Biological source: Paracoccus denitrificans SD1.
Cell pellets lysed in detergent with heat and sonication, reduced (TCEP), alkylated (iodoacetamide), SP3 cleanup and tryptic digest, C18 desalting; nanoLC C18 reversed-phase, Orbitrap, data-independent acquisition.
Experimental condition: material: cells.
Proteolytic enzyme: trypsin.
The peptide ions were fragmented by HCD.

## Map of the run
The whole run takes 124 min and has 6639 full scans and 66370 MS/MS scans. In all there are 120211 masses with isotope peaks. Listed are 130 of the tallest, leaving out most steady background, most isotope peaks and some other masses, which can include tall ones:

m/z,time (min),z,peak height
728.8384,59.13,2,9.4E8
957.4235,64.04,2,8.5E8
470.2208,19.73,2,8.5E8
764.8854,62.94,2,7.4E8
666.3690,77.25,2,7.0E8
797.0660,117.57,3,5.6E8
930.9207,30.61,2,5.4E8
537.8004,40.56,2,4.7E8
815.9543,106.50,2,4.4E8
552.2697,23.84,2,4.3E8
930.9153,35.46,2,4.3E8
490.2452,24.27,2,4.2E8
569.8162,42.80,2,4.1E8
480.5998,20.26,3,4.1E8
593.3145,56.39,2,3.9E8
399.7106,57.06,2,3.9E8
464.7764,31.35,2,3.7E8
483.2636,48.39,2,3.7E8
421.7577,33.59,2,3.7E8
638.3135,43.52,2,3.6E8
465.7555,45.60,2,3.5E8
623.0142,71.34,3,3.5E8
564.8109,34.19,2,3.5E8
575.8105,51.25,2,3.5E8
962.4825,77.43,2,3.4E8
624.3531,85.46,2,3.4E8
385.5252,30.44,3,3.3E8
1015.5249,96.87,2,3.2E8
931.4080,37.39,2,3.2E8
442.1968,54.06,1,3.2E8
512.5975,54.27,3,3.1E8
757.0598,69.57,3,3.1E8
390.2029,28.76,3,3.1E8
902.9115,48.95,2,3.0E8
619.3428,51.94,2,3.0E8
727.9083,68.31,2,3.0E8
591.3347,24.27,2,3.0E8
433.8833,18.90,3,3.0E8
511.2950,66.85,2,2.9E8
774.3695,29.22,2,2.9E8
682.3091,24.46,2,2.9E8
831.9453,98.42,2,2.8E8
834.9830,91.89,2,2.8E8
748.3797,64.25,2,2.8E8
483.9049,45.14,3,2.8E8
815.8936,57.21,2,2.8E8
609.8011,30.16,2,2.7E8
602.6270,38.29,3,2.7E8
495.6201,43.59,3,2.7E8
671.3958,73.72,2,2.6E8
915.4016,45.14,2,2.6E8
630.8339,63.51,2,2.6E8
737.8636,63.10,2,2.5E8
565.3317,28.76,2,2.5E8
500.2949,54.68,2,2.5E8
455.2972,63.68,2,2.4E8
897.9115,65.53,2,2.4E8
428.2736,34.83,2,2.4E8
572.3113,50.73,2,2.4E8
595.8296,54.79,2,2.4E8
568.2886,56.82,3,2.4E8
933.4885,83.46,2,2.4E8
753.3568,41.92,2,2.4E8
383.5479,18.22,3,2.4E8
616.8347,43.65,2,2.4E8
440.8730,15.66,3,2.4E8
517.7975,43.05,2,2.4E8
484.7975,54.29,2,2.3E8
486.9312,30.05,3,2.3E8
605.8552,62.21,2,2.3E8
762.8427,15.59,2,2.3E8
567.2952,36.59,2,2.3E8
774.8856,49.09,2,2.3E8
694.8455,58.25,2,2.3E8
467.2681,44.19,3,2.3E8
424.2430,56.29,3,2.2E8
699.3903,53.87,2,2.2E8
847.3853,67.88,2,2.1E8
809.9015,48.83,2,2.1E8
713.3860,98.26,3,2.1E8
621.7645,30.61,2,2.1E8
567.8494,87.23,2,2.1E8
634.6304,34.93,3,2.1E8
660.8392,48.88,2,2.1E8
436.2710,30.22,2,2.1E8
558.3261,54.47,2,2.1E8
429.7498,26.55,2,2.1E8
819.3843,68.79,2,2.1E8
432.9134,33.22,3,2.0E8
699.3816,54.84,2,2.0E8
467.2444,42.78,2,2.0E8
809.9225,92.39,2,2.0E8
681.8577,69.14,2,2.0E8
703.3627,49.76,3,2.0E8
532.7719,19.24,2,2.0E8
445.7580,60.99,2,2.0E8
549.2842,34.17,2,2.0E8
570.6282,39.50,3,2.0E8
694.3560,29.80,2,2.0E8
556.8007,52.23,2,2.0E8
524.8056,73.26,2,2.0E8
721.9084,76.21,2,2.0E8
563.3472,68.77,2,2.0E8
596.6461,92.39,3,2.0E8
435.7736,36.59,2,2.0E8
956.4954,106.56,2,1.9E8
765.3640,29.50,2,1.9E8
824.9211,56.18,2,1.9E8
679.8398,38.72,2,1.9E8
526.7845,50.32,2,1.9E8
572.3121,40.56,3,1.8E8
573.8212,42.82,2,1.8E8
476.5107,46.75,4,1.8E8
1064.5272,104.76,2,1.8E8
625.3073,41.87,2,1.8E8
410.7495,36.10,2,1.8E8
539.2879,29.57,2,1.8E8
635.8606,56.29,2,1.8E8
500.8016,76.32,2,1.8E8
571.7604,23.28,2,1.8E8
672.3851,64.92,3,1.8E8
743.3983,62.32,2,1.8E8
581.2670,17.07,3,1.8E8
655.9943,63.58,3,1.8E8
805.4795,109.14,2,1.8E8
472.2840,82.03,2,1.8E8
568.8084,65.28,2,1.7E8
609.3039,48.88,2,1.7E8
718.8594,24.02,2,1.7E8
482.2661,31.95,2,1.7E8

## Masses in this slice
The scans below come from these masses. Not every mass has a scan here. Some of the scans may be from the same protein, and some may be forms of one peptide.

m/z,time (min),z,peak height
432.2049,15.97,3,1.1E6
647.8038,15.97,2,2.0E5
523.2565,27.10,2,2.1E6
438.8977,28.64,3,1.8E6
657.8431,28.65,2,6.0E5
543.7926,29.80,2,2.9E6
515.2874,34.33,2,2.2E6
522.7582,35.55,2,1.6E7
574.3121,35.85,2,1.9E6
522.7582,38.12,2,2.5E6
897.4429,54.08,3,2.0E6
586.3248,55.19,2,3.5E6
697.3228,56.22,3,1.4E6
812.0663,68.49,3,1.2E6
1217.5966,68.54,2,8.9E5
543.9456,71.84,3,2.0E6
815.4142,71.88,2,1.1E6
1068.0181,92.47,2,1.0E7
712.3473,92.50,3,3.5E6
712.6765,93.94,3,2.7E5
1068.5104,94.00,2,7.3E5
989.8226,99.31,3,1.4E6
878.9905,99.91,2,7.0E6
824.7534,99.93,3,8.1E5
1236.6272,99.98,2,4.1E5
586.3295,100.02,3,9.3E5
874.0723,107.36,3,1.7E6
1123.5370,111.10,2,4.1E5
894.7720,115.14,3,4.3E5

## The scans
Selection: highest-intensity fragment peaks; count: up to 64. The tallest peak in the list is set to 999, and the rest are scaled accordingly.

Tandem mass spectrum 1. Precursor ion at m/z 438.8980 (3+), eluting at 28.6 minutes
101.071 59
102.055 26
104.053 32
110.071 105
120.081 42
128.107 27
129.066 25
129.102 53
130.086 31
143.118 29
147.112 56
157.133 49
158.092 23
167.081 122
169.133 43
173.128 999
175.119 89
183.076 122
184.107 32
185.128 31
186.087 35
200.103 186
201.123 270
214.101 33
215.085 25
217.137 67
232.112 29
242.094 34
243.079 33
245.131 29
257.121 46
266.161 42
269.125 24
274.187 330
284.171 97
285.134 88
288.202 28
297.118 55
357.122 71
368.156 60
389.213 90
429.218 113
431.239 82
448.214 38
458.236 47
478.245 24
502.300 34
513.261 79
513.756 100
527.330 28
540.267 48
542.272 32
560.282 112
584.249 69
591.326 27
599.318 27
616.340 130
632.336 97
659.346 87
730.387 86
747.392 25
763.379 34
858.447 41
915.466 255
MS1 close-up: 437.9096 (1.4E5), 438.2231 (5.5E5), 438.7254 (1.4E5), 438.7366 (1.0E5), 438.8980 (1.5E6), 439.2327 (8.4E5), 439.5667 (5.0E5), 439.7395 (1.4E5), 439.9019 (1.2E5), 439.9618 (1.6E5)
Assignment: SLAQGGAAVEFHK (0.99)
Identified fragments: 101.071 [imm. Q], 102.055 [imm. E], 110.071 [imm. H], 120.081 [imm. F], 129.066 [int(GA)], 129.102 [y1-H2O+], 130.086 [y1-NH3+], 147.112 [y1+], 157.133 [int(LA-CO)], 158.092 [int(QG-CO)], 173.128 [a2+], 185.128 [int(LA)], 186.087 [int(QG)], 200.103 [int(AQ)], 201.123 [b2+], 266.161 [y2-H2O+], 284.171 [y2+], 285.134 [int(FH)], 431.239 [y3+], 458.236 [y9++], 513.261 [y10-H2O++], 513.756 [y10-NH3++], 542.272 [y4-H2O+], 560.282 [y4+], 659.346 [y5+], 730.387 [y6+], 858.447 [y8+], 915.466 [y9+]

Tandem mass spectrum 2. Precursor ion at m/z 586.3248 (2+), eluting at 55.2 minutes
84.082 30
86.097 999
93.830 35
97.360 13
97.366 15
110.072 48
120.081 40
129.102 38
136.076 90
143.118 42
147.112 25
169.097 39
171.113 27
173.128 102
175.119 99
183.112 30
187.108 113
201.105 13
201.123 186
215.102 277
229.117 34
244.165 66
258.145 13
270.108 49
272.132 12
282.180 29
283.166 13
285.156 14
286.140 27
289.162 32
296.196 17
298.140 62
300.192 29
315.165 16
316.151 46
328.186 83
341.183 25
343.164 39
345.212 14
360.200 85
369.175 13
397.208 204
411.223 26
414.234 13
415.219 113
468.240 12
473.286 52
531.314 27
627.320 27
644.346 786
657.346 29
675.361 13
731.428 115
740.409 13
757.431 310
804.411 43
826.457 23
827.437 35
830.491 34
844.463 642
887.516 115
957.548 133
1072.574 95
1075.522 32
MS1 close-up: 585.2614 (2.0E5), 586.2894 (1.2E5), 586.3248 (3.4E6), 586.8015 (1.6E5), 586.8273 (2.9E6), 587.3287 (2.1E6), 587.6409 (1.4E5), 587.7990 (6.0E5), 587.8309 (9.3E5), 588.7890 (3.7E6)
Assignment: VDISIGNLANR (0.99)
Identified fragments: 86.097 [imm. L/I], 143.118 [int(IG-CO)], 171.113 [int(IG)], 173.128 [int(IS-CO)], 175.119 [y1+], 183.112 [int(IS-H2O)], 187.108 [a2+], 201.123 [int(IS)], 215.102 [b2+], 229.117 [int(DI)], 258.145 [int(SIG)], 285.156 [int(IGN)], 289.162 [y2+], 298.140 [int(DIS-H2O)], 300.192 [a3+], 316.151 [int(DIS)], 328.186 [b3+], 360.200 [y3+], 397.208 [b4-H2O+], 415.219 [b4+], 473.286 [y4+], 627.320 [y6-NH3+], 644.346 [y6+], 740.409 [y7-NH3+], 757.431 [y7+], 826.457 [y8-H2O+], 827.437 [y8-NH3+], 844.463 [y8+], 957.548 [y9+], 1072.574 [y10+]

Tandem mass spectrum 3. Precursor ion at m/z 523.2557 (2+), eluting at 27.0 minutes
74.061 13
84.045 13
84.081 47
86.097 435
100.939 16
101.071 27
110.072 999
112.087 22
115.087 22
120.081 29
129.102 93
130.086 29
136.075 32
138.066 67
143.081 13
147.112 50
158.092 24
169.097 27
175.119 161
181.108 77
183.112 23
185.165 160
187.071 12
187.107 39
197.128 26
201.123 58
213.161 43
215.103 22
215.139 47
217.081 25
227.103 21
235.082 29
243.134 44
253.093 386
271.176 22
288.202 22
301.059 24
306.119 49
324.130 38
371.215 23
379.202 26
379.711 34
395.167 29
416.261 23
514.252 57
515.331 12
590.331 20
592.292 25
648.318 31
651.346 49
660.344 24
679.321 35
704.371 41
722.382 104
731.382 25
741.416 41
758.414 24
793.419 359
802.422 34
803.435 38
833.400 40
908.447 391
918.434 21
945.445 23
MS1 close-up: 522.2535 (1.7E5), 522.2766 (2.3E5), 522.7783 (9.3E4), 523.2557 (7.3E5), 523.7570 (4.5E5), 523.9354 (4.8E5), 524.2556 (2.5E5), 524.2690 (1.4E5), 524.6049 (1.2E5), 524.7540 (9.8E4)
Assignment: HDAAESFIR (0.99)
Identified fragments: 84.045 [imm. E-H2O], 86.097 [imm. L/I], 110.072 [imm. H], 112.087 [imm. R-NH3], 115.087 [int(AA-CO)], 120.081 [imm. F], 143.081 [int(AA)], 158.092 [y1-NH3+], 175.119 [y1+], 187.071 [int(DA)], 217.081 [int(ES)], 235.082 [b2-H2O+], 253.093 [b2+], 271.176 [y2-NH3+], 288.202 [y2+], 324.130 [b3+], 395.167 [b4+], 514.252 [precursor-H2O++], 651.346 [y5+], 704.371 [y6-H2O+], 722.382 [y6+], 793.419 [y7+], 908.447 [y8+]

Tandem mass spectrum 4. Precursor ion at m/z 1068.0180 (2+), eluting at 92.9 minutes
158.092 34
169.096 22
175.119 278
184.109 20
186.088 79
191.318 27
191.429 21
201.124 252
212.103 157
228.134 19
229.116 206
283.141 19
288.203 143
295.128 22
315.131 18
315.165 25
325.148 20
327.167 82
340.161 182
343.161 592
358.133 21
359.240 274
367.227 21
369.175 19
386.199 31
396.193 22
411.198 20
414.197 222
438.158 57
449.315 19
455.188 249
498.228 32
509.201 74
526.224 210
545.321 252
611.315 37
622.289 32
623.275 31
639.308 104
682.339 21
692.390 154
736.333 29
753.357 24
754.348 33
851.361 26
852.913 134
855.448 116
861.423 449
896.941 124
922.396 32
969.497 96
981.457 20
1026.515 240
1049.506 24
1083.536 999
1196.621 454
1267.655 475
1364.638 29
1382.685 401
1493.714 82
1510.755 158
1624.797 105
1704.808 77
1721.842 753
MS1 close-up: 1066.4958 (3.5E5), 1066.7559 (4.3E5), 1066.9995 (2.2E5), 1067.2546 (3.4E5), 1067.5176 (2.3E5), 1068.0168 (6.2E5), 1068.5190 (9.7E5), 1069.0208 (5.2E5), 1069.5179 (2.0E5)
Assignment: DLNAPNQDALGGNYFWALR (0.99)
Identified fragments: 158.092 [y1-NH3+], 169.096 [int(AP)], 175.119 [y1+], 184.109 [int(PN-CO)], 186.088 [int(NA)], 201.124 [a2+], 212.103 [int(PN)], 228.134 [int(LN)], 229.116 [b2+], 283.141 [int(NAP)], 288.203 [y2+], 315.131 [int(QDA)], 315.165 [a3+], 325.148 [b3-H2O+], 340.161 [int(PNQ)], 343.161 [b3+], 358.133 [int(NQD)], 359.240 [y3+], 396.193 [b4-H2O+], 411.198 [int(APNQ)], 414.197 [b4+], 455.188 [int(PNQD)], 526.224 [int(PNQDA)], 545.321 [y4+], 639.308 [int(PNQDAL)], 692.390 [y5+], 736.333 [b7-NH3+], 753.357 [b7+], 851.361 [b8-NH3+], 852.913 [y15-NH3++], 855.448 [y6+], 861.423 [y15++], 896.941 [y16++], 922.396 [b9-NH3+], 969.497 [y7+], 1026.515 [y8+], 1083.536 [y9+], 1196.621 [y10+], 1267.655 [y11+], 1382.685 [y12+], 1493.714 [y13-NH3+], 1510.755 [y13+], 1624.797 [y14+], 1704.808 [y15-NH3+], 1721.842 [y15+]

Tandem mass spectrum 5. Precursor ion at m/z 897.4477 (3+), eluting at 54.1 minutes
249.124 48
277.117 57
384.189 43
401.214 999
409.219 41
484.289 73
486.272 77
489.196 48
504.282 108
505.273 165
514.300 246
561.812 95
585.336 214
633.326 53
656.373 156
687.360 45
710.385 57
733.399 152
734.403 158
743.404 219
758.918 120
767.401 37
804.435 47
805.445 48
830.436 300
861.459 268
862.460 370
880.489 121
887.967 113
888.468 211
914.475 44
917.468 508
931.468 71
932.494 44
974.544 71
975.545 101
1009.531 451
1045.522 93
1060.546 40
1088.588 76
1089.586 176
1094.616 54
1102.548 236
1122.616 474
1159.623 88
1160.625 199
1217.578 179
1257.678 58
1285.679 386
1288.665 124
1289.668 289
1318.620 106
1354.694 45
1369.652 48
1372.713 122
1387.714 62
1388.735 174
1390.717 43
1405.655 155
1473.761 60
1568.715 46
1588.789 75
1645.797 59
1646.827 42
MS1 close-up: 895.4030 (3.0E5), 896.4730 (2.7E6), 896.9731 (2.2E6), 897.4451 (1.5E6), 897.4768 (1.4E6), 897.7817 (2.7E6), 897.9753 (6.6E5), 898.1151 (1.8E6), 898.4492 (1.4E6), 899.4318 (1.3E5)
Assignment: VVERPEGLELYSTDGQSSSAALPER (0.99)
Identified fragments: 384.189 [y3-NH3+], 401.214 [y3+], 484.289 [b4+], 505.273 [b9++], 514.300 [y4+], 561.812 [b10++], 585.336 [y5+], 656.373 [y6+], 710.385 [b6+], 743.404 [y7+], 767.401 [b7+], 830.436 [y8+], 880.489 [b8+], 917.468 [y9+], 1009.531 [b9+], 1045.522 [y10+], 1094.616 [a10+], 1102.548 [y11+], 1122.616 [b10+], 1217.578 [y12+], 1257.678 [a11+], 1285.679 [b11+], 1318.620 [y13+], 1354.694 [b12-H2O+], 1372.713 [b12+], 1405.655 [y14+], 1473.761 [b13+], 1568.715 [y15+], 1588.789 [b14+], 1645.797 [b15+]
Probably co-isolated: EFKVEANIGAPQVAYR/2 at m/z 896.47, with 277.117 [b2+], 409.219 [y3+], 504.282 [b4+], 633.326 [b5+], 733.399 [y6+], 804.435 [y7+], 861.459 [y8+], 974.544 [y9+], 1088.588 [y10+], 1159.623 [y11+], 1288.665 [y12+]

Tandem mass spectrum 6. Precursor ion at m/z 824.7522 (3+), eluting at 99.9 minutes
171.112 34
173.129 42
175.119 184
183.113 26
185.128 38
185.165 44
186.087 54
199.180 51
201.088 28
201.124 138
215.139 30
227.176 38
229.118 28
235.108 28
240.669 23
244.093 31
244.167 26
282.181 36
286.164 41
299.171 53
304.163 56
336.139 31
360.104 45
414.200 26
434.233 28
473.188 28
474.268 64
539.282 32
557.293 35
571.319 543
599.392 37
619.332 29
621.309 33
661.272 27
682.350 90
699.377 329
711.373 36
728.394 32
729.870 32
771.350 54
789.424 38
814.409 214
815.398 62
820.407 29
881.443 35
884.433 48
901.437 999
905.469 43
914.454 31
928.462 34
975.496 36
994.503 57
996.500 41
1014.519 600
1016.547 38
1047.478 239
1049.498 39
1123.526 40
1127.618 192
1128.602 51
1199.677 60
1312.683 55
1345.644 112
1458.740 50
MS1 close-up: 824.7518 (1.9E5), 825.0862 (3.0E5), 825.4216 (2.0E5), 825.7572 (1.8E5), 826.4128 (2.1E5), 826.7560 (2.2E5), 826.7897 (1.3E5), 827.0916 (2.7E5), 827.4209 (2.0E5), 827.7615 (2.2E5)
Assignment: LSVSTSLDEDIGQLISDQPGLER (0.99)
Identified fragments: 171.112 [int(IG)], 173.129 [a2+], 175.119 [y1+], 183.113 [b2-H2O+], 186.087 [int(GQ)], 199.180 [int(LI-CO)], 201.124 [b2+], 227.176 [int(LI)], 229.118 [int(LD)], 244.093 [int(DQ)], 282.181 [b3-H2O+], 286.164 [y5++], 299.171 [int(IGQ)], 304.163 [y2+], 360.104 [int(DED)], 414.200 [int(DIGQ)], 473.188 [int(LDED)], 474.268 [y4+], 557.293 [b6-H2O+], 571.319 [y5+], 619.332 [y11-H2O++], 682.350 [y6-NH3+], 699.377 [y6+], 814.409 [y7+], 884.433 [y16-NH3++], 901.437 [y8+], 914.454 [b9-H2O+], 996.500 [y9-H2O+], 1014.519 [y9+], 1047.478 [b10+], 1127.618 [y10+], 1312.683 [y12+], 1345.644 [b13+], 1458.740 [b14+]

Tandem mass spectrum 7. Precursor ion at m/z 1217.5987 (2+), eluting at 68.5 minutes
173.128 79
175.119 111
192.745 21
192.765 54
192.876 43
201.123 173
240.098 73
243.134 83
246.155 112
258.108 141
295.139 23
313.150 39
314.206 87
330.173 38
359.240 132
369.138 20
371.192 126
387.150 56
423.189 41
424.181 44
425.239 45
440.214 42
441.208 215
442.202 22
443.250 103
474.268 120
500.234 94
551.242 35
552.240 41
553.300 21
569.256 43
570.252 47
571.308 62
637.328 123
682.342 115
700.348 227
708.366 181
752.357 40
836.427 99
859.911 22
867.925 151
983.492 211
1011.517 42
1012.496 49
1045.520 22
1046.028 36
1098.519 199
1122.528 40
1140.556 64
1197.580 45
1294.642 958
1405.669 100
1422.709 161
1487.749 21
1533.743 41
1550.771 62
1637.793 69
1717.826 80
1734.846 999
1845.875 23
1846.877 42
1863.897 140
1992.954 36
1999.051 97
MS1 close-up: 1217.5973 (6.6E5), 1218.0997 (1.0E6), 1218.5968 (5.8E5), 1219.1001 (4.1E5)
Assignment: TVLEQEPSQQPVDFQAYDIAR (0.99)
Identified fragments: 173.128 [a2+], 175.119 [y1+], 201.123 [b2+], 240.098 [int(EQ-H2O)], 243.134 [int(LE)], 246.155 [y2+], 258.108 [int(EQ)], 295.139 [int(PSQ-H2O)], 313.150 [int(PSQ)], 314.206 [b3+], 359.240 [y3+], 369.138 [int(EQE-H2O)], 371.192 [int(LEQ)], 387.150 [int(EQE)], 425.239 [b4-H2O+], 440.214 [int(QPVD)], 441.208 [int(PSQQ)], 443.250 [b4+], 474.268 [y4+], 500.234 [int(LEQE)], 553.300 [b5-H2O+], 571.308 [b5+], 637.328 [y5+], 682.342 [b6-H2O+], 700.348 [b6+], 708.366 [y6+], 836.427 [y7+], 867.925 [y15++], 983.492 [y8+], 1012.496 [b9+], 1098.519 [y9+], 1122.528 [b10-H2O+], 1140.556 [b10+], 1197.580 [y10+], 1294.642 [y11+], 1405.669 [y12-NH3+], 1422.709 [y12+], 1533.743 [y13-NH3+], 1550.771 [y13+], 1637.793 [y14+], 1717.826 [y15-NH3+], 1734.846 [y15+], 1845.875 [y16-H2O+], 1846.877 [y16-NH3+], 1863.897 [y16+]

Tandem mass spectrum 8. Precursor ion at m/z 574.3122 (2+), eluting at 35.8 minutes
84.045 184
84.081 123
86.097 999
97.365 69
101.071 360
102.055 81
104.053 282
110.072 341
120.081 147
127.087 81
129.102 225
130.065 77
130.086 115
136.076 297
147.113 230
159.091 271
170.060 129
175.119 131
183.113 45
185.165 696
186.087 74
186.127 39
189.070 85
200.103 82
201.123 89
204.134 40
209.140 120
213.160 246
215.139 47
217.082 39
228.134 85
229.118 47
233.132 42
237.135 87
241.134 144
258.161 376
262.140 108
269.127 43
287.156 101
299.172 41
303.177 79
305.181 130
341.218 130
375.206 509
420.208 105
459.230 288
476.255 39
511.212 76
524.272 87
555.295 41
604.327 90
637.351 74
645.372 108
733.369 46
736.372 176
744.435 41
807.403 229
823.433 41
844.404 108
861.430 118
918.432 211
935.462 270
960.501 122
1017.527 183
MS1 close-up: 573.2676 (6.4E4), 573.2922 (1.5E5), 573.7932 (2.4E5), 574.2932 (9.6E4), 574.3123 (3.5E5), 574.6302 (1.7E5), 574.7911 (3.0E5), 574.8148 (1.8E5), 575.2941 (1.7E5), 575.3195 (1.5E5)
Assignment: LVQAYPTPMK (0.99)
Identified fragments: 84.045 [imm. Q-NH3], 84.081 [imm. K-NH3], 86.097 [imm. L/I], 101.071 [imm. Q], 104.053 [imm. M], 129.102 [y1-H2O+], 130.086 [y1-NH3+], 136.076 [imm. Y], 147.113 [y1+], 185.165 [a2+], 200.103 [int(QA)], 213.160 [b2+], 228.134 [int(VQ)], 287.156 [y5++], 299.172 [int(VQA)], 341.218 [b3+], 375.206 [y3+], 459.230 [y4-NH3+], 476.255 [y4+], 555.295 [y5-H2O+], 736.372 [y6+], 807.403 [y7+], 918.432 [y8-NH3+], 935.462 [y8+]
Probably co-isolated: WVQEALDTGK/2 at m/z 573.79, with 204.134 [y2+], 305.181 [y3+], 420.208 [y4+], 604.327 [y6+], 733.369 [y7+], 861.430 [y8+], 960.501 [y9+]

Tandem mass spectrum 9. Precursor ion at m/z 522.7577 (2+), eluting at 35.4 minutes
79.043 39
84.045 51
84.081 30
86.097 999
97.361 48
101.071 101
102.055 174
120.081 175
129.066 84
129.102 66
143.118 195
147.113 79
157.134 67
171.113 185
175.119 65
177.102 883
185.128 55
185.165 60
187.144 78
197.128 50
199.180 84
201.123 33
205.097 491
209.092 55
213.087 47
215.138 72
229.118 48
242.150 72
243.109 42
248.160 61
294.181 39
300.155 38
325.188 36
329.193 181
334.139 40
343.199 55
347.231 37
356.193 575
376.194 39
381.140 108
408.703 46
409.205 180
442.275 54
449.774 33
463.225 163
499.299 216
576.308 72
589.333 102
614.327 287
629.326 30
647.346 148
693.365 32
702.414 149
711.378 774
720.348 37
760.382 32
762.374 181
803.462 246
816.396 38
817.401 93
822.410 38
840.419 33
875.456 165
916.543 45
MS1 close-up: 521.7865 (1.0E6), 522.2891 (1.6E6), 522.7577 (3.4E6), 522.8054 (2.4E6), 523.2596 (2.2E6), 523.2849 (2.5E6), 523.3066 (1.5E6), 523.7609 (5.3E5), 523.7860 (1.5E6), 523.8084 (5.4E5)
Assignment: GFEPN[+0.9840]GLGPR (0.99)
Identified fragments: 84.045 [imm. E-H2O], 86.097 [imm. L/I], 102.055 [imm. E], 120.081 [imm. F], 143.118 [int(GL-CO)], 171.113 [int(GL)], 175.119 [y1+], 177.102 [a2+], 205.097 [b2+], 213.087 [int(PN[+0.9840])], 325.188 [int(GLGP)], 329.193 [y3+], 334.139 [b3+], 356.193 [y7++], 442.275 [y4+], 499.299 [y5+], 614.327 [y6+], 711.378 [y7+], 822.410 [y8-H2O+], 840.419 [y8+]

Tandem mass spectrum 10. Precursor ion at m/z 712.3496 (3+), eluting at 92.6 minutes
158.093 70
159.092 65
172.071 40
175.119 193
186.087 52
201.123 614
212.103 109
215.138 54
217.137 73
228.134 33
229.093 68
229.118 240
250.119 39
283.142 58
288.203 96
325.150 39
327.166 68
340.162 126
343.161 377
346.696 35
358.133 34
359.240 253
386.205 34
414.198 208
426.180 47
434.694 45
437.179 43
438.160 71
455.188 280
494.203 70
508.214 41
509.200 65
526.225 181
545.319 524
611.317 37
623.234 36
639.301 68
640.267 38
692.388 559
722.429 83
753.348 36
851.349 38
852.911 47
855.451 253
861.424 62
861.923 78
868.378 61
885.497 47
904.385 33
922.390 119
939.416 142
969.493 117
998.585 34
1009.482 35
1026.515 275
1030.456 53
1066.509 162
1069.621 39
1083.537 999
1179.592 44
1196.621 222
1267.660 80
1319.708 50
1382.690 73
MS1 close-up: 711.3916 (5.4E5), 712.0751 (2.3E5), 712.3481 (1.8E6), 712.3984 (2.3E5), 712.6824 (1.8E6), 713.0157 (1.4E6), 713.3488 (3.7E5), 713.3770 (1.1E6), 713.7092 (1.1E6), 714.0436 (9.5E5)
The same neutral mass as scan 4, in a different charge state and at about the same time. Recurring here: that scan's y6+, y7+, y8+, y9+, y10+, y11+, y12+ and y15++.
Assignment: DLNAPNQDALGGNYFWALR (0.99)
Identified fragments: 158.093 [y1-NH3+], 159.092 [imm. W], 172.071 [int(GN)], 175.119 [y1+], 186.087 [int(NA)], 201.123 [a2+], 212.103 [int(PN)], 228.134 [int(LN)], 229.093 [int(GGN)], 229.118 [b2+], 283.142 [int(NAP)], 288.203 [y2+], 325.150 [b3-H2O+], 340.162 [int(PNQ)], 343.161 [b3+], 346.696 [y5++], 358.133 [int(NQD)], 359.240 [y3+], 386.205 [a4+], 414.198 [b4+], 455.188 [int(PNQD)], 526.225 [int(PNQDA)], 545.319 [y4+], 692.388 [y5+], 753.348 [b7+], 851.349 [b8-NH3+], 852.911 [y15-NH3++], 855.451 [y6+], 861.424 [y15++], 861.923 [y15++ isotope], 868.378 [b8+], 922.390 [b9-NH3+], 939.416 [b9+], 969.493 [y7+], 1009.482 [y8-NH3+], 1026.515 [y8+], 1066.509 [y9-NH3+], 1083.537 [y9+], 1179.592 [y10-NH3+], 1196.621 [y10+], 1267.660 [y11+], 1382.690 [y12+]

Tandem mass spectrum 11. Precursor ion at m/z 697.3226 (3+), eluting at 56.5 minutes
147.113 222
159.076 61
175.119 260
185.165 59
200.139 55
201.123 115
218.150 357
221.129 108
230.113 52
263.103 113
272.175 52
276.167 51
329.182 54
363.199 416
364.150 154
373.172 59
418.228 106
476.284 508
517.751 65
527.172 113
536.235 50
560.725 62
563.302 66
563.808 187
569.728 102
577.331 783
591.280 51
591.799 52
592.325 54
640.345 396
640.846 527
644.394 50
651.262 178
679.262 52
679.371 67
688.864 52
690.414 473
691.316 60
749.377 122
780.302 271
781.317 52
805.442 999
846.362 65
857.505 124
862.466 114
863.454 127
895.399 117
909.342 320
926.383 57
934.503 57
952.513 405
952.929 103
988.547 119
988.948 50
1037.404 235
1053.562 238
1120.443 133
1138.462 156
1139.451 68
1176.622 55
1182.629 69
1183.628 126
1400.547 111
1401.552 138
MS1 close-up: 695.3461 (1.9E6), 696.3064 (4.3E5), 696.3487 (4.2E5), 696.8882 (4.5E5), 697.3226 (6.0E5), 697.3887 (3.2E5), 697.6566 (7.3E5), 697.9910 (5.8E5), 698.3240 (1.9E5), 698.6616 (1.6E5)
Assignment: KEDYDEEQTFDLTISTR (0.99)
Identified fragments: 175.119 [y1+], 201.123 [int(IS)], 230.113 [int(QT)], 263.103 [int(FD)], 276.167 [y2+], 363.199 [y3+], 364.150 [int(TFD)], 373.172 [b3+], 476.284 [y4+], 536.235 [b4+], 560.725 [b9-H2O++], 569.728 [b9++], 577.331 [y5+], 651.262 [b5+], 690.414 [y6+], 691.316 [precursor-H2O+++], 780.302 [b6+], 805.442 [y7+], 909.342 [b7+], 934.503 [y8-H2O+], 952.513 [y8+], 1037.404 [b8+], 1053.562 [y9+], 1120.443 [b9-H2O+], 1138.462 [b9+], 1400.547 [b11+], 1401.552 [b11+ isotope]
Probably co-isolated: LPGHMNVLLAEAK/2 at m/z 696.89, with 147.113 [y1+], 218.150 [y2+], 418.228 [y4+], 644.394 [y6+], 749.377 [b7+], 857.505 [y8+], 862.466 [b8+], 988.547 [y9+], 1182.629 [y11+]

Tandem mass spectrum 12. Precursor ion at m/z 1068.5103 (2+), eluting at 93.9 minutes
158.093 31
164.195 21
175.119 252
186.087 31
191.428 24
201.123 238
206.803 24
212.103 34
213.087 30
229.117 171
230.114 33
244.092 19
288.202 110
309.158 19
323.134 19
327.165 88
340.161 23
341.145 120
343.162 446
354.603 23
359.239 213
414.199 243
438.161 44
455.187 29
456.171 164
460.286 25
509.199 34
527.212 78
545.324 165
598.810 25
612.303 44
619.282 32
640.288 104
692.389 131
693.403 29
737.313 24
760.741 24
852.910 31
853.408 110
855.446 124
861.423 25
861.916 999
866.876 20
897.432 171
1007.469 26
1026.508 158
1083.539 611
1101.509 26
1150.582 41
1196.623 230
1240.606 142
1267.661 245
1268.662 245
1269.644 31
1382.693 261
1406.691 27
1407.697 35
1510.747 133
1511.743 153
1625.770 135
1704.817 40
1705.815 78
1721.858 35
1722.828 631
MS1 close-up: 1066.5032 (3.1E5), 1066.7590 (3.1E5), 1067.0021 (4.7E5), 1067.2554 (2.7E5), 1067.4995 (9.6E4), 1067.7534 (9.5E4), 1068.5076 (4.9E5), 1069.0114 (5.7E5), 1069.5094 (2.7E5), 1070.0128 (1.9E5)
Compared with scan 10, the neutral mass is about 0.98 Da heavier. Shared peaks include scan 10's y4+, y5+, y6+, y8+, y9+, y10+, y11+ and y12+. Moved by the same mass, divided by the ion's charge: scan 10's y15++ to 861.916.
Assignment: DLNAPN[+0.9840]QDALGGNYFWALR (0.95)
Identified fragments: 158.093 [y1-NH3+], 175.119 [y1+], 186.087 [int(NA)], 201.123 [a2+], 213.087 [int(PN[+0.9840])], 229.117 [b2+], 244.092 [int(N[+0.9840]Q)], 288.202 [y2+], 341.145 [int(PN[+0.9840]Q)], 343.162 [b3+], 359.239 [y3+], 414.199 [b4+], 456.171 [int(PN[+0.9840]QD)], 527.212 [int(PN[+0.9840]QDA)], 545.324 [y4+], 598.810 [y10++], 692.389 [y5+], 737.313 [b7-NH3+], 852.910 [y15-H2O++], 853.408 [y15-NH3++], 855.446 [y6+], 861.916 [y15++], 897.432 [y16++], 1026.508 [y8+], 1083.539 [y9+], 1196.623 [y10+], 1267.661 [y11+], 1268.662 [y11+ isotope], 1382.693 [y12+], 1510.747 [y13+], 1511.743 [y13+ isotope], 1625.770 [y14+], 1704.817 [y15-H2O+], 1705.815 [y15-NH3+], 1722.828 [y15+]

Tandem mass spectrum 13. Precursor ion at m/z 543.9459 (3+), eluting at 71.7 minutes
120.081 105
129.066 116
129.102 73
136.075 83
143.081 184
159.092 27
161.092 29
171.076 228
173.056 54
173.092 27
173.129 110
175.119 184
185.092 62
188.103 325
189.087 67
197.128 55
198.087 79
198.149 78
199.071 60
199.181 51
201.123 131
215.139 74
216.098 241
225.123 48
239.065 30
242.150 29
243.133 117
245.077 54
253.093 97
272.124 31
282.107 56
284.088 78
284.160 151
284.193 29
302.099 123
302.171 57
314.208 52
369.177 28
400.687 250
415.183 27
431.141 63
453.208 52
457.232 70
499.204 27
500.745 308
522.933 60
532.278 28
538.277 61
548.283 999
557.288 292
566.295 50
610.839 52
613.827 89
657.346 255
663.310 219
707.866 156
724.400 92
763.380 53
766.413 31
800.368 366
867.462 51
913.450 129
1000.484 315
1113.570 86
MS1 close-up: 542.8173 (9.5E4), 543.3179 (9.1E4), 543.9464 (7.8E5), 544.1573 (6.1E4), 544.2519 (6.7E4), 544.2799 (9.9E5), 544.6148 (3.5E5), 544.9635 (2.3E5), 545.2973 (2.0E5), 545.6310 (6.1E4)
Assignment: NTTSLLSLHDPFER (0.99)
Identified fragments: 120.081 [imm. F], 161.092 [int(TS-CO)], 171.076 [int(TS-H2O)], 173.129 [int(SL-CO)], 175.119 [y1+], 188.103 [a2+], 189.087 [int(TS)], 198.087 [b2-H2O+], 199.071 [b2-NH3+], 201.123 [int(SL)], 216.098 [b2+], 253.093 [int(HD)], 284.160 [int(TSL-H2O)], 302.171 [int(TSL)], 314.208 [int(SLL)], 400.687 [y6++], 453.208 [int(SLHD)], 457.232 [y7++], 500.745 [y8++], 548.283 [y4+], 557.288 [y9++], 613.827 [y10++], 657.346 [y11++], 663.310 [y5+], 707.866 [y12++], 800.368 [y6+], 913.450 [y7+], 1000.484 [y8+], 1113.570 [y9+]

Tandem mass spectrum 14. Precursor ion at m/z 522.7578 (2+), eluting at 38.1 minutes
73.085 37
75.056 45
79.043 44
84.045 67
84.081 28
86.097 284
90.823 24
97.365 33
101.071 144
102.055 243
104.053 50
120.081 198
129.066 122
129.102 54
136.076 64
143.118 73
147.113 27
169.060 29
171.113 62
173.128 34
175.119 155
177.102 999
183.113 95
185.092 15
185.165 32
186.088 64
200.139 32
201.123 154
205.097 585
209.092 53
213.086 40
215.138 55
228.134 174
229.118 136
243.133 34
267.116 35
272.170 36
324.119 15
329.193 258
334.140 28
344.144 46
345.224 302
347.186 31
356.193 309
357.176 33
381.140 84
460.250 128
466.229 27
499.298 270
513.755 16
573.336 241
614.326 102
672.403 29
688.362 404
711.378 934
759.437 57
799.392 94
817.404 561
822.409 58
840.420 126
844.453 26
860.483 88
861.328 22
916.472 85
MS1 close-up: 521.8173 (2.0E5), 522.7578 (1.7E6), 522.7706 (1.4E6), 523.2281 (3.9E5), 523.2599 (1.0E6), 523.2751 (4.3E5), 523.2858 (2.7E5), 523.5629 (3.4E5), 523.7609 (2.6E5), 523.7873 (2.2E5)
The same precursor as scan 9, but 3 min later. Recurring here: that scan's b3+, y1+, y3+, y5+, y6+, y7+, y7++ and y8+.
Assignment: GFEPN[+0.9840]GLGPR (0.99)
Identified fragments: 84.045 [imm. E-H2O], 86.097 [imm. L/I], 102.055 [imm. E], 120.081 [imm. F], 143.118 [int(GL-CO)], 171.113 [int(GL)], 175.119 [y1+], 177.102 [a2+], 185.092 [int(PN[+0.9840]-CO)], 205.097 [b2+], 213.086 [int(PN[+0.9840])], 228.134 [int(GLG)], 272.170 [y2+], 329.193 [y3+], 334.140 [b3+], 356.193 [y7++], 499.298 [y5+], 513.755 [precursor-H2O++], 614.326 [y6+], 711.378 [y7+], 822.409 [y8-H2O+], 840.420 [y8+]

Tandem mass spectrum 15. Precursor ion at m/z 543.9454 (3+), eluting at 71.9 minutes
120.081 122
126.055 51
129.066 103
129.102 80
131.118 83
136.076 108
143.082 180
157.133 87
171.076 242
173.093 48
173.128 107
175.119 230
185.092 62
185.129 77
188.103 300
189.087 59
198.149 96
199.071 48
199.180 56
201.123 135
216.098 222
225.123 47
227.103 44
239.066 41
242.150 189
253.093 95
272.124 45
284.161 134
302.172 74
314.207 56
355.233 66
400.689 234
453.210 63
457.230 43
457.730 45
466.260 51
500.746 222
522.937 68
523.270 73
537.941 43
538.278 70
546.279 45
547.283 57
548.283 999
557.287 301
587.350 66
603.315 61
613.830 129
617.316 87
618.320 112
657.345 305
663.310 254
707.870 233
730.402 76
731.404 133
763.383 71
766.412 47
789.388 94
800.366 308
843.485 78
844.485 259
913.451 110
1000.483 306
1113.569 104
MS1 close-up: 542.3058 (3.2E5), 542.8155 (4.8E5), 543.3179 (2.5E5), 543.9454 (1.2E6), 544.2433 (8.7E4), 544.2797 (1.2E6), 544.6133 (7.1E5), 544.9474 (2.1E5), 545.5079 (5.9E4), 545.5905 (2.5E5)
Same precursor as scan 13 and at about the same time. Shared peaks include that scan's y7++, y8+, y8++, y9+, y9++, y10++, y11++ and y12++.
Assignment: NTTSLLSLHDPFER (0.99)
Identified fragments: 120.081 [imm. F], 171.076 [int(TS-H2O)], 173.128 [int(SL-CO)], 175.119 [y1+], 188.103 [a2+], 189.087 [int(TS)], 199.071 [b2-NH3+], 201.123 [int(SL)], 216.098 [b2+], 253.093 [int(HD)], 284.161 [int(TSL-H2O)], 302.172 [int(TSL)], 314.207 [int(SLL)], 400.689 [y6++], 453.210 [int(SLHD)], 457.230 [y7++], 457.730 [y7++ isotope], 500.746 [y8++], 537.941 [precursor-H2O+++], 538.278 [precursor-H2O+++ isotope], 548.283 [y4+], 557.287 [y9++], 613.830 [y10++], 657.345 [y11++], 663.310 [y5+], 707.870 [y12++], 800.366 [y6+], 913.451 [y7+], 1000.483 [y8+], 1113.569 [y9+]

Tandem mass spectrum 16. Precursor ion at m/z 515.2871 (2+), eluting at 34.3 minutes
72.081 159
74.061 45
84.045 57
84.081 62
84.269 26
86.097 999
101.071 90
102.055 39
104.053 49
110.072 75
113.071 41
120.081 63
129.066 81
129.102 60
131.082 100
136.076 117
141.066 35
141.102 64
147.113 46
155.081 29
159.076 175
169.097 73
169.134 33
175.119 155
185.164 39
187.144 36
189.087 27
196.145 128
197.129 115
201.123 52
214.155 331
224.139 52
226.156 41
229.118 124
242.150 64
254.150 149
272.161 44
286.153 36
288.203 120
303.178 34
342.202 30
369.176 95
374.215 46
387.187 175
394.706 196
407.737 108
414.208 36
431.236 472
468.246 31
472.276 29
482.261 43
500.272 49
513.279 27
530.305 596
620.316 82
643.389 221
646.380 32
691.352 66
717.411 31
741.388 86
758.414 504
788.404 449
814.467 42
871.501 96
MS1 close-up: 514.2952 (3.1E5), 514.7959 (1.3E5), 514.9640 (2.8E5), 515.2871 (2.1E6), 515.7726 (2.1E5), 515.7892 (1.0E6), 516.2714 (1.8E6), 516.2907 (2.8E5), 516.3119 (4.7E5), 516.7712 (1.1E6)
Assignment: GTIDIVGAQR (0.99)
Identified fragments: 72.081 [imm. V], 74.061 [imm. T], 84.045 [imm. Q-NH3], 86.097 [imm. L/I], 101.071 [imm. Q], 129.066 [int(GA)], 131.082 [a2+], 141.066 [b2-H2O+], 159.076 [b2+], 175.119 [y1+], 201.123 [int(ID-CO)], 229.118 [int(ID)], 254.150 [b3-H2O+], 272.161 [b3+], 286.153 [y2-NH3+], 303.178 [y2+], 342.202 [int(IDI)], 369.176 [b4-H2O+], 374.215 [y3+], 387.187 [b4+], 414.208 [y4-NH3+], 431.236 [y4+], 472.276 [a5+], 482.261 [b5-H2O+], 500.272 [b5+], 513.279 [y5-NH3+], 530.305 [y5+], 643.389 [y6+], 741.388 [y7-NH3+], 758.414 [y7+], 871.501 [y8+]

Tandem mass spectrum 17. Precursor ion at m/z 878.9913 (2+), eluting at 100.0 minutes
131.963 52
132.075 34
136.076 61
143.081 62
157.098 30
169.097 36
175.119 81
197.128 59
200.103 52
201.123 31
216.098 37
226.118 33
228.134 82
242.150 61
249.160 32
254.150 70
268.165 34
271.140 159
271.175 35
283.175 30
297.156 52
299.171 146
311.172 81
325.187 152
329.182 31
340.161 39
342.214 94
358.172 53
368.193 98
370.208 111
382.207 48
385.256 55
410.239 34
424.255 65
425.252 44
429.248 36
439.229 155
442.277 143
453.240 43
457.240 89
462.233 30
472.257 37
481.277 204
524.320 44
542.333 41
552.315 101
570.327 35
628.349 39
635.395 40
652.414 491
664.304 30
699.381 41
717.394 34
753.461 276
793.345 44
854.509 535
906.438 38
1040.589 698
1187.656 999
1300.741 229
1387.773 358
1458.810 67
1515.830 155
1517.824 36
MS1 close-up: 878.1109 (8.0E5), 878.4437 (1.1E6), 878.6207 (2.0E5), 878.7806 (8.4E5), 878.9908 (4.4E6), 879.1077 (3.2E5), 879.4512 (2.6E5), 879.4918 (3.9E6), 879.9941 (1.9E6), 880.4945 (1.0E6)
Assignment: AAVGASIFWTTPIGPLR (0.99)
Identified fragments: 143.081 [b2+], 157.098 [int(VG)], 175.119 [y1+], 201.123 [int(SI)], 216.098 [int(GAS)], 228.134 [int(AVG)], 242.150 [b3+], 268.165 [int(PIG)], 271.175 [y2-NH3+], 299.171 [b4+], 329.182 [int(GASI)], 342.214 [a5+], 370.208 [b5+], 385.256 [y3+], 425.252 [y4-NH3+], 429.248 [a6+], 439.229 [b6-H2O+], 442.277 [y4+], 457.240 [b6+], 542.333 [a7+], 552.315 [b7-H2O+], 570.327 [b7+], 652.414 [y6+], 699.381 [b8-H2O+], 717.394 [b8+], 753.461 [y7+], 854.509 [y8+], 1040.589 [y9+], 1187.656 [y10+], 1300.741 [y11+], 1387.773 [y12+], 1458.810 [y13+], 1515.830 [y14+]

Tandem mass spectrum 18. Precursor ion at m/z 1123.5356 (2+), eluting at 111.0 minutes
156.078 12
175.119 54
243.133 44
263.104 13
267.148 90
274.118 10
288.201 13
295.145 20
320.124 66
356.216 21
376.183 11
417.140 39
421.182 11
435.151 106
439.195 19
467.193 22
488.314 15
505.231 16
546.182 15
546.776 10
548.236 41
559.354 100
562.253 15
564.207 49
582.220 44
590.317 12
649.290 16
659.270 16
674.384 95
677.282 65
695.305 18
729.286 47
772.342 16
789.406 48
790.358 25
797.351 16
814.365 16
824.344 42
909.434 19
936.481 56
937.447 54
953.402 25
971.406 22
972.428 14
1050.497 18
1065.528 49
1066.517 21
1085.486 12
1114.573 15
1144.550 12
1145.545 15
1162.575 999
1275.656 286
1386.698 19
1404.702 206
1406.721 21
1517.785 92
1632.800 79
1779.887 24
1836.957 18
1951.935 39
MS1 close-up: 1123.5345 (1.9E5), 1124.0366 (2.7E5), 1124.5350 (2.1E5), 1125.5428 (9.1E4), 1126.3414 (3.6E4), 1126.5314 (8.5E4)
Assignment: FFN[+0.9840]GFDLELPEFDDASILR (0.95)
Identified fragments: 175.119 [y1+], 243.133 [int(LE)], 263.104 [int(FN[+0.9840])], 267.148 [a2+], 288.201 [y2+], 295.145 [b2+], 320.124 [int(FN[+0.9840]G)], 356.216 [int(LEL)], 435.151 [int(N[+0.9840]GFD)], 439.195 [a4+], 467.193 [b4+], 488.314 [y4+], 505.231 [int(FDLE)], 559.354 [y5+], 674.384 [y6+], 729.286 [b6+], 789.406 [y7+], 936.481 [y8+], 953.402 [b8-H2O+], 971.406 [b8+], 1065.528 [y9+], 1144.550 [y10-H2O+], 1145.545 [y10-NH3+], 1162.575 [y10+], 1275.656 [y11+], 1386.698 [y12-H2O+], 1404.702 [y12+], 1517.785 [y13+], 1632.800 [y14+], 1779.887 [y15+], 1951.935 [y17+]

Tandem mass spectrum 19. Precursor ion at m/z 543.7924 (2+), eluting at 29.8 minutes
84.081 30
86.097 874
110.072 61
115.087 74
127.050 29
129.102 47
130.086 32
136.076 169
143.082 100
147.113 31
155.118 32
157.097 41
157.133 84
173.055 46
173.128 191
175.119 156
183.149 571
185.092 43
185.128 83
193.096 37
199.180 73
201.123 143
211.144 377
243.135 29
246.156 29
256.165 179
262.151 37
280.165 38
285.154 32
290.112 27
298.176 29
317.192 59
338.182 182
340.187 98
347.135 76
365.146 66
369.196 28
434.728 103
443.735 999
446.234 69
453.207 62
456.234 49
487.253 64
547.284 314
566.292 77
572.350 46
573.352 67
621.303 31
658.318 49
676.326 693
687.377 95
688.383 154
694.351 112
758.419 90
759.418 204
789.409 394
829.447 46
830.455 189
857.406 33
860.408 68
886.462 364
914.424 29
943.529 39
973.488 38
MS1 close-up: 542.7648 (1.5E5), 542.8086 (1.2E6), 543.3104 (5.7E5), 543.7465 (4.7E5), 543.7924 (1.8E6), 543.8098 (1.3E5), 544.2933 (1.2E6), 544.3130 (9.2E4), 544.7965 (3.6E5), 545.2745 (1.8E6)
Assignment: LSPLETEAAR (0.99)
Identified fragments: 86.097 [imm. L/I], 115.087 [int(AA-CO)], 143.082 [int(AA)], 157.097 [int(SP-CO)], 173.128 [a2+], 175.119 [y1+], 183.149 [int(PL-CO)], 185.092 [int(SP)], 201.123 [b2+], 211.144 [int(PL)], 243.135 [int(LE)], 246.156 [y2+], 280.165 [b3-H2O+], 298.176 [b3+], 317.192 [y3+], 340.187 [int(PLE)], 434.728 [y8-H2O++], 443.735 [y8++], 446.234 [y4+], 487.253 [y9++], 547.284 [y5+], 658.318 [y6-H2O+], 676.326 [y6+], 789.409 [y7+], 886.462 [y8+], 973.488 [y9+]

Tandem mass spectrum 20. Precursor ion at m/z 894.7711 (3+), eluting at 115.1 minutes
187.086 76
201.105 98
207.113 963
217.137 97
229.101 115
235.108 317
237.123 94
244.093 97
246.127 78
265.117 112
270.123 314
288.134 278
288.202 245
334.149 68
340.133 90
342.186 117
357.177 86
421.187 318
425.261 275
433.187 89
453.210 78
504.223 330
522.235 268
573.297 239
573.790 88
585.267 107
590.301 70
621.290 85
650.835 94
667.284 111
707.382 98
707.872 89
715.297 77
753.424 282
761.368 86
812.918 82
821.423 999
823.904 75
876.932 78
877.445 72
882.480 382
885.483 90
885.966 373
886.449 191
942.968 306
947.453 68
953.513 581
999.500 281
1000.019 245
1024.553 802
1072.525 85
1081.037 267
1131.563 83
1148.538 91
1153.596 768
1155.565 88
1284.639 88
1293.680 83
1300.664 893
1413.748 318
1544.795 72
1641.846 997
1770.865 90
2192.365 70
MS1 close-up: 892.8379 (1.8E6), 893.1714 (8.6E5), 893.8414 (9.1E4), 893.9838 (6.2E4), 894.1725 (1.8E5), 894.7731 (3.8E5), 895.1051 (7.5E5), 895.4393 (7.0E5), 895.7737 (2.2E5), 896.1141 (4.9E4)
Assignment: SFWTYLNEPMLFEAAENTLHLR (0.99)
Identified fragments: 201.105 [int(PM-CO)], 207.113 [a2+], 229.101 [int(PM)], 235.108 [b2+], 237.123 [int(TY-CO)], 244.093 [int(NE)], 265.117 [int(TY)], 270.123 [int(WT-H2O)], 288.134 [int(WT)], 288.202 [y2+], 342.186 [int(PML)], 357.177 [int(LNE)], 421.187 [b3+], 425.261 [y3+], 504.223 [b4-H2O+], 522.235 [b4+], 650.835 [y11++], 667.284 [b5-H2O+], 707.382 [y12++], 812.918 [y14-NH3++], 821.423 [y14++], 876.932 [y15-H2O++], 882.480 [y7+], 942.968 [y16++], 953.513 [y8+], 999.500 [y17++], 1024.553 [y9+], 1072.525 [y18-NH3++], 1081.037 [y18++], 1131.563 [y19++], 1153.596 [y10+], 1300.664 [y11+], 1413.748 [y12+], 1544.795 [y13+], 1641.846 [y14+]

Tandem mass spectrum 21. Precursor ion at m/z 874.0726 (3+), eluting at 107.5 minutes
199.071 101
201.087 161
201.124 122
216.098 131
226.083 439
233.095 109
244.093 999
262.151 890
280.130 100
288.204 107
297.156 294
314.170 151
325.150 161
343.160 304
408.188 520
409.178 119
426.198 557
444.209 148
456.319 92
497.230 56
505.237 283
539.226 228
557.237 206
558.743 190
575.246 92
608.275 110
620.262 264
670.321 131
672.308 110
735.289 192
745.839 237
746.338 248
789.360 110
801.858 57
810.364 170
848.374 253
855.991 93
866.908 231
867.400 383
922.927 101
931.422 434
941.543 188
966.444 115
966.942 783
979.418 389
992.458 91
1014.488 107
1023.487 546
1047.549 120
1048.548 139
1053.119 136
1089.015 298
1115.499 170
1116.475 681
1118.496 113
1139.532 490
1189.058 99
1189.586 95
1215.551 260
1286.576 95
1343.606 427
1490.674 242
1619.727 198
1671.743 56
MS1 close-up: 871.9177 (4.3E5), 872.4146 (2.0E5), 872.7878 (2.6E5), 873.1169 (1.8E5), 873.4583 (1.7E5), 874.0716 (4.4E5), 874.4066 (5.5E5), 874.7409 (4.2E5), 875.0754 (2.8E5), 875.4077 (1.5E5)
Assignment: ENVTMLAELEFGAVHMLDDQN[+0.9840]SR (0.98)
Identified fragments: 201.087 [int(AE)], 201.124 [int(VT)], 216.098 [a2+], 226.083 [b2-H2O+], 233.095 [int(TM)], 244.093 [b2+], 262.151 [y2+], 314.170 [int(LAE)], 325.150 [b3-H2O+], 343.160 [b3+], 426.198 [b4-H2O+], 444.209 [b4+], 505.237 [y4+], 557.237 [b5-H2O+], 558.743 [y9++], 575.246 [b5+], 608.275 [y10++], 620.262 [y5+], 670.321 [b6-H2O+], 672.308 [y12++], 735.289 [y6+], 745.839 [y13++], 746.338 [y13++ isotope], 801.858 [y14-NH3++], 810.364 [y14++], 848.374 [y7+], 866.908 [y15++], 931.422 [y16++], 966.942 [y17++], 979.418 [y8+], 992.458 [b18-NH3++], 1014.488 [y18-H2O++], 1023.487 [y18++], 1089.015 [y19++], 1116.475 [y9+], 1139.532 [y20++], 1189.058 [y21++], 1215.551 [y10+], 1286.576 [y11+], 1343.606 [y12+], 1490.674 [y13+], 1619.727 [y14+]

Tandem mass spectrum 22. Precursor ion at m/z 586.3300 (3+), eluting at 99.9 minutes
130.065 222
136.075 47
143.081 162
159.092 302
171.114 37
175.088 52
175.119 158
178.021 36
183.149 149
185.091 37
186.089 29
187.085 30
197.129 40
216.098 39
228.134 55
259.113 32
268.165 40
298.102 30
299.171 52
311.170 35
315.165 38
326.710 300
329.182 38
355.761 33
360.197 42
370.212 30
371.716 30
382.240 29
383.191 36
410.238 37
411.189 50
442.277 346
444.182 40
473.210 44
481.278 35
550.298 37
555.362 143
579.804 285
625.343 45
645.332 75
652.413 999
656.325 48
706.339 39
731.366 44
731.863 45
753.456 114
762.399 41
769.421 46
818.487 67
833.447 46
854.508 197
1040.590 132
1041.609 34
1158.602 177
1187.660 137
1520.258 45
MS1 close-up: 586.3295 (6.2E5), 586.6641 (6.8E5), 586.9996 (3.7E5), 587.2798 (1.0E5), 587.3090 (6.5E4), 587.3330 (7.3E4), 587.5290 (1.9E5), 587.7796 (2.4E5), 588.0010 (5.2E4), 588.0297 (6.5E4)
Same neutral mass as scan 17, in a different charge state and at about the same time. The peaks in common include scan 17's b5+, y1+, y4+, y6+, y7+, y8+, y9+ and y10+.
Assignment: AAVGASIFWTTPIGPLR (0.99)
Identified fragments: 143.081 [b2+], 159.092 [imm. W], 171.114 [int(AV)], 175.119 [y1+], 216.098 [int(GAS)], 228.134 [int(AVG)], 268.165 [int(PIG)], 299.171 [b4+], 315.165 [int(VGAS)], 326.710 [y6++], 329.182 [int(GASI)], 370.212 [b5+], 442.277 [y4+], 555.362 [y5+], 652.413 [y6+], 753.456 [y7+], 854.508 [y8+], 1040.590 [y9+], 1187.660 [y10+]
Probably co-isolated: EGEIVQLITAMPDLAHIAHER/4 at m/z 586.56, with 625.343 [y5+], 656.325 [b6+], 762.399 [y6+], 1158.602 [y10+]

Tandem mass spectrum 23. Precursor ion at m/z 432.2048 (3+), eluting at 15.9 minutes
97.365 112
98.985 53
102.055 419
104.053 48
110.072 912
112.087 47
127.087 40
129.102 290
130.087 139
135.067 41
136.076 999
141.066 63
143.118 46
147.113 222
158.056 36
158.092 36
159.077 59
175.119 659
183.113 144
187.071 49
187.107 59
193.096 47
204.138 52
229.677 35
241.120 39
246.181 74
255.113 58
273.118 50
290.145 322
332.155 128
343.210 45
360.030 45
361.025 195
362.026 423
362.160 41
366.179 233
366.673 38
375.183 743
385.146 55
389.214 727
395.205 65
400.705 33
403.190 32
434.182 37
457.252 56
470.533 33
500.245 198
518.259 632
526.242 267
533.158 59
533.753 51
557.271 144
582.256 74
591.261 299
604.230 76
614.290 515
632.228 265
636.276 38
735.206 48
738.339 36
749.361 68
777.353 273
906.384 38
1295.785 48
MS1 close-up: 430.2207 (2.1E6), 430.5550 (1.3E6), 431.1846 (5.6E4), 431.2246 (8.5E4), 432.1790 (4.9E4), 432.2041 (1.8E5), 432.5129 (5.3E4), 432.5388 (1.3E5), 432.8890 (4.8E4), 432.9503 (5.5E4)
Assignment: LDRGDGYEVDR (0.99)
Identified fragments: 102.055 [imm. E], 112.087 [imm. R-NH3], 136.076 [imm. Y], 158.092 [y1-NH3+], 175.119 [y1+], 273.118 [y2-NH3+], 290.145 [y2+], 332.155 [y5-H2O++], 389.214 [y3+], 500.245 [y4-H2O+], 518.259 [y4+], 533.753 [y9++], 557.271 [b5+], 582.256 [y10-H2O++], 591.261 [y10++], 614.290 [b6+], 738.339 [y6+], 749.361 [a7+], 777.353 [b7+], 906.384 [b8+]

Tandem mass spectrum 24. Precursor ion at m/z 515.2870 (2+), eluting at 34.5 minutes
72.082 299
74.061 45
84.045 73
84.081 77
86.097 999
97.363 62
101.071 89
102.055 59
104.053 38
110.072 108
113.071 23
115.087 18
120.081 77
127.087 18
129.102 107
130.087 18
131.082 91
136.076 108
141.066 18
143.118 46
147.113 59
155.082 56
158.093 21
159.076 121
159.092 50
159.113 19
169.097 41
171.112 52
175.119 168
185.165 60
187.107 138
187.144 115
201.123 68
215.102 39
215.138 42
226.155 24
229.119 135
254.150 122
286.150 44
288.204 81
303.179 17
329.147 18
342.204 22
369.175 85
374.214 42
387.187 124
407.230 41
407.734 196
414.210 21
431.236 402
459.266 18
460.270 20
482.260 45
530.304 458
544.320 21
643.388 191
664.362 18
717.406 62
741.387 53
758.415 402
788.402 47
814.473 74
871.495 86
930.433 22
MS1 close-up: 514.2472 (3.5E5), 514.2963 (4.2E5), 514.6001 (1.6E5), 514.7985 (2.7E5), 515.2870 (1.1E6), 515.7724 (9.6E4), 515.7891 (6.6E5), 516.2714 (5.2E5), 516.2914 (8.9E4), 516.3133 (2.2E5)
Same precursor as scan 16 and at about the same time. Shared peaks include that scan's y1+, y2+, y3+, y4+, y5+, y6+, y7+ and y8+.
Assignment: GTIDIVGAQR (0.99)
Identified fragments: 72.082 [imm. V], 74.061 [imm. T], 84.045 [imm. Q-NH3], 86.097 [imm. L/I], 101.071 [imm. Q], 131.082 [a2+], 141.066 [b2-H2O+], 158.093 [y1-NH3+], 159.076 [b2+], 175.119 [y1+], 187.144 [int(TI-CO)], 201.123 [int(ID-CO)], 215.138 [int(TI)], 229.119 [int(ID)], 254.150 [b3-H2O+], 286.150 [y2-NH3+], 303.179 [y2+], 342.204 [int(IDI)], 369.175 [b4-H2O+], 374.214 [y3+], 387.187 [b4+], 414.210 [y4-NH3+], 431.236 [y4+], 482.260 [b5-H2O+], 530.304 [y5+], 643.388 [y6+], 741.387 [y7-NH3+], 758.415 [y7+], 871.495 [y8+]

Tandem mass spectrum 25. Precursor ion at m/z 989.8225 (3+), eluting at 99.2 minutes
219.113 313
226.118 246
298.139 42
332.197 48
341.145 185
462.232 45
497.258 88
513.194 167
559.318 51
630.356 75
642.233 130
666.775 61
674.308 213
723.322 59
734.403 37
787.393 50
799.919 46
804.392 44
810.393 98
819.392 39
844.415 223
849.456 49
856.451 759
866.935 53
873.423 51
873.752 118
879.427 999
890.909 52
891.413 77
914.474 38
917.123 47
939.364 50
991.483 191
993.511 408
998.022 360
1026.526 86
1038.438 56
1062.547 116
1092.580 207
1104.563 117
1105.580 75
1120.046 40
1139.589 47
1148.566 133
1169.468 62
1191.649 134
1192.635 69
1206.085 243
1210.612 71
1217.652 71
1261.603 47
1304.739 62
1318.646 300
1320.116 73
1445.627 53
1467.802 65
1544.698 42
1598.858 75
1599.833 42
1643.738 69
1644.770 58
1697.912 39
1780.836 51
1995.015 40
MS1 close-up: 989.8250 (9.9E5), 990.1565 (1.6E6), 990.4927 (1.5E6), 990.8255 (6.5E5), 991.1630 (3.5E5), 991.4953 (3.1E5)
Assignment: FAIPQDGDEPAEVMYLVVHPEAPTSVR (0.99)
Identified fragments: 219.113 [b2+], 226.118 [int(PQ)], 298.139 [int(EPA)], 332.197 [b3+], 341.145 [int(PQD)], 497.258 [y9++], 513.194 [int(PQDGD)], 559.318 [y5+], 630.356 [y6+], 642.233 [int(PQDGDE)], 734.403 [y13++], 799.919 [y14++], 849.456 [y15++], 856.451 [y8+], 879.427 [y24+++], 917.123 [y25+++], 993.511 [y9+], 998.022 [y18++], 1062.547 [y19++], 1092.580 [y10+], 1120.046 [y20++], 1148.566 [y21++], 1191.649 [y11+], 1206.085 [y22++], 1261.603 [y23-NH3++], 1304.739 [y12+], 1318.646 [y24++], 1467.802 [y13+], 1598.858 [y14+], 1697.912 [y15+], 1995.015 [y18+]

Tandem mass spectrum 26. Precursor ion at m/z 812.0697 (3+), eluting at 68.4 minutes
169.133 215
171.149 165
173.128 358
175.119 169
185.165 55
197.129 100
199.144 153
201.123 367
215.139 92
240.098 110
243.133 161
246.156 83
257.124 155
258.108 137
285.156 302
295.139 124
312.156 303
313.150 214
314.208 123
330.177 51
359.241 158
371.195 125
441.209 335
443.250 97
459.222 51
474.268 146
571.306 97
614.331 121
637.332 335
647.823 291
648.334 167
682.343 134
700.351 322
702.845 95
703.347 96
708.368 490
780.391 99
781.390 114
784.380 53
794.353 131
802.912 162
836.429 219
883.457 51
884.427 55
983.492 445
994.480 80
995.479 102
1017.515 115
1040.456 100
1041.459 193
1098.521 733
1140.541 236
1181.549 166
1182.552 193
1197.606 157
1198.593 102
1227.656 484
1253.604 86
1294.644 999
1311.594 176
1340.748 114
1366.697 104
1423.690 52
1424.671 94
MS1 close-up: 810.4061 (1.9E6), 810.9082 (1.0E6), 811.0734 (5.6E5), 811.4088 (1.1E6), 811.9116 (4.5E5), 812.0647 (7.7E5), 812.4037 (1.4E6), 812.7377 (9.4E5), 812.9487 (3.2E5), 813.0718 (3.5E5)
The same neutral mass as scan 7, at another charge and at about the same time. Shared peaks include that scan's y4+, y5+, y6+, y7+, y8+, y9+, y10+ and y11+.
Assignment: TVLEQEPSQQPVDFQAYDIAR (0.99)
Identified fragments: 169.133 [int(PV-CO)], 173.128 [a2+], 175.119 [y1+], 197.129 [int(PV)], 201.123 [b2+], 215.139 [int(LE-CO)], 240.098 [int(EQ-H2O)], 243.133 [int(LE)], 246.156 [y2+], 257.124 [int(QQ)], 258.108 [int(EQ)], 295.139 [int(PSQ-H2O)], 312.156 [int(PVD)], 313.150 [int(PSQ)], 314.208 [b3+], 359.241 [y3+], 371.195 [int(LEQ)], 441.209 [int(PSQQ)], 443.250 [b4+], 459.222 [int(PVDF)], 474.268 [y4+], 571.306 [b5+], 637.332 [y5+], 647.823 [y11++], 682.343 [b6-H2O+], 700.351 [b6+], 702.845 [y12-H2O++], 703.347 [y12-NH3++], 708.368 [y6+], 836.429 [y7+], 884.427 [b8+], 983.492 [y8+], 994.480 [b9-H2O+], 995.479 [b9-NH3+], 1098.521 [y9+], 1140.541 [b10+], 1197.606 [y10+], 1294.644 [y11+]

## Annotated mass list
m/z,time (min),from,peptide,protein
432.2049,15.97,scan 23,LDRGDGYEVDR,Uncharacterized protein (A1B3S6)
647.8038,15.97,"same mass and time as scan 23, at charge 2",LDRGDGYEVDR,Uncharacterized protein (A1B3S6)
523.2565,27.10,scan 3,HDAAESFIR,Uncharacterized protein (A1B3S6)
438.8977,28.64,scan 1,SLAQGGAAVEFHK,Uncharacterized protein (A1B3S6)
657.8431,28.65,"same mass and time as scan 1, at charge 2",SLAQGGAAVEFHK,Uncharacterized protein (A1B3S6)
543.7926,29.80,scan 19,LSPLETEAAR,Uncharacterized protein (A1B3S6)
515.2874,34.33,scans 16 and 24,GTIDIVGAQR,Uncharacterized protein (A1B3S6)
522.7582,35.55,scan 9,GFEPN[+0.9840]GLGPR,bamA
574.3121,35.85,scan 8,LVQAYPTPMK,Uncharacterized protein (A1B3S6)
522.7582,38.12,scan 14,GFEPN[+0.9840]GLGPR,bamA
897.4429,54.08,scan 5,VVERPEGLELYSTDGQSSSAALPER,Uncharacterized protein (A1B3S6)
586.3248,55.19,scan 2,VDISIGNLANR,Uncharacterized protein (A1B3S6)
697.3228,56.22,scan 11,KEDYDEEQTFDLTISTR,bamA
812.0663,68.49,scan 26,TVLEQEPSQQPVDFQAYDIAR,Uncharacterized protein (A1B3S6)
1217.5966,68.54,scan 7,TVLEQEPSQQPVDFQAYDIAR,Uncharacterized protein (A1B3S6)
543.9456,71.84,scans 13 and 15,NTTSLLSLHDPFER,Uncharacterized protein (A1B3S6)
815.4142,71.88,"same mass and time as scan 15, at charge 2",NTTSLLSLHDPFER,Uncharacterized protein (A1B3S6)
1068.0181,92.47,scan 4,DLNAPNQDALGGNYFWALR,bamA
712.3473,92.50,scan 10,DLNAPNQDALGGNYFWALR,bamA
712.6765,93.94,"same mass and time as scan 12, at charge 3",DLNAPN[+0.9840]QDALGGNYFWALR,bamA
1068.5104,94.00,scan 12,DLNAPN[+0.9840]QDALGGNYFWALR,bamA
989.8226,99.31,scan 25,FAIPQDGDEPAEVMYLVVHPEAPTSVR,Uncharacterized protein (A1B3S6)
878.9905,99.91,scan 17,AAVGASIFWTTPIGPLR,bamA
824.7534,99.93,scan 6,LSVSTSLDEDIGQLISDQPGLER,Uncharacterized protein (A1B3S6)
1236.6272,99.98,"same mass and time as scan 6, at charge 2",LSVSTSLDEDIGQLISDQPGLER,Uncharacterized protein (A1B3S6)
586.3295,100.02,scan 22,AAVGASIFWTTPIGPLR,bamA
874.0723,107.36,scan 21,ENVTMLAELEFGAVHMLDDQN[+0.9840]SR,bamA
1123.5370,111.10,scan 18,FFN[+0.9840]GFDLELPEFDDASILR,Uncharacterized protein (A1B3S6)
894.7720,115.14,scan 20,SFWTYLNEPMLFEAAENTLHLR,Uncharacterized protein (A1B3S6)

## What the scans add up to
- Scans 1, 2, 3, 5, 6, 7, 8, 13, 15, 16, 18, 19, 20, 23, 24, 25 and 26: 14 peptides of Uncharacterized protein (Pden_2078, A1B3S6). These scans cover residues 67-76, 115-136, 176-213, 254-302, 308-341, 377-390, 477-501, 627-639, 653-662 and 669-678 of its 720 residues.
- Scans 4, 9, 10, 11, 12, 14, 17, 21 and 22: 5 peptides of Outer membrane protein assembly factor BamA (bamA, A1B971). These scans cover residues 625-647, 660-688, 740-756 and 765-781 of its 782 residues.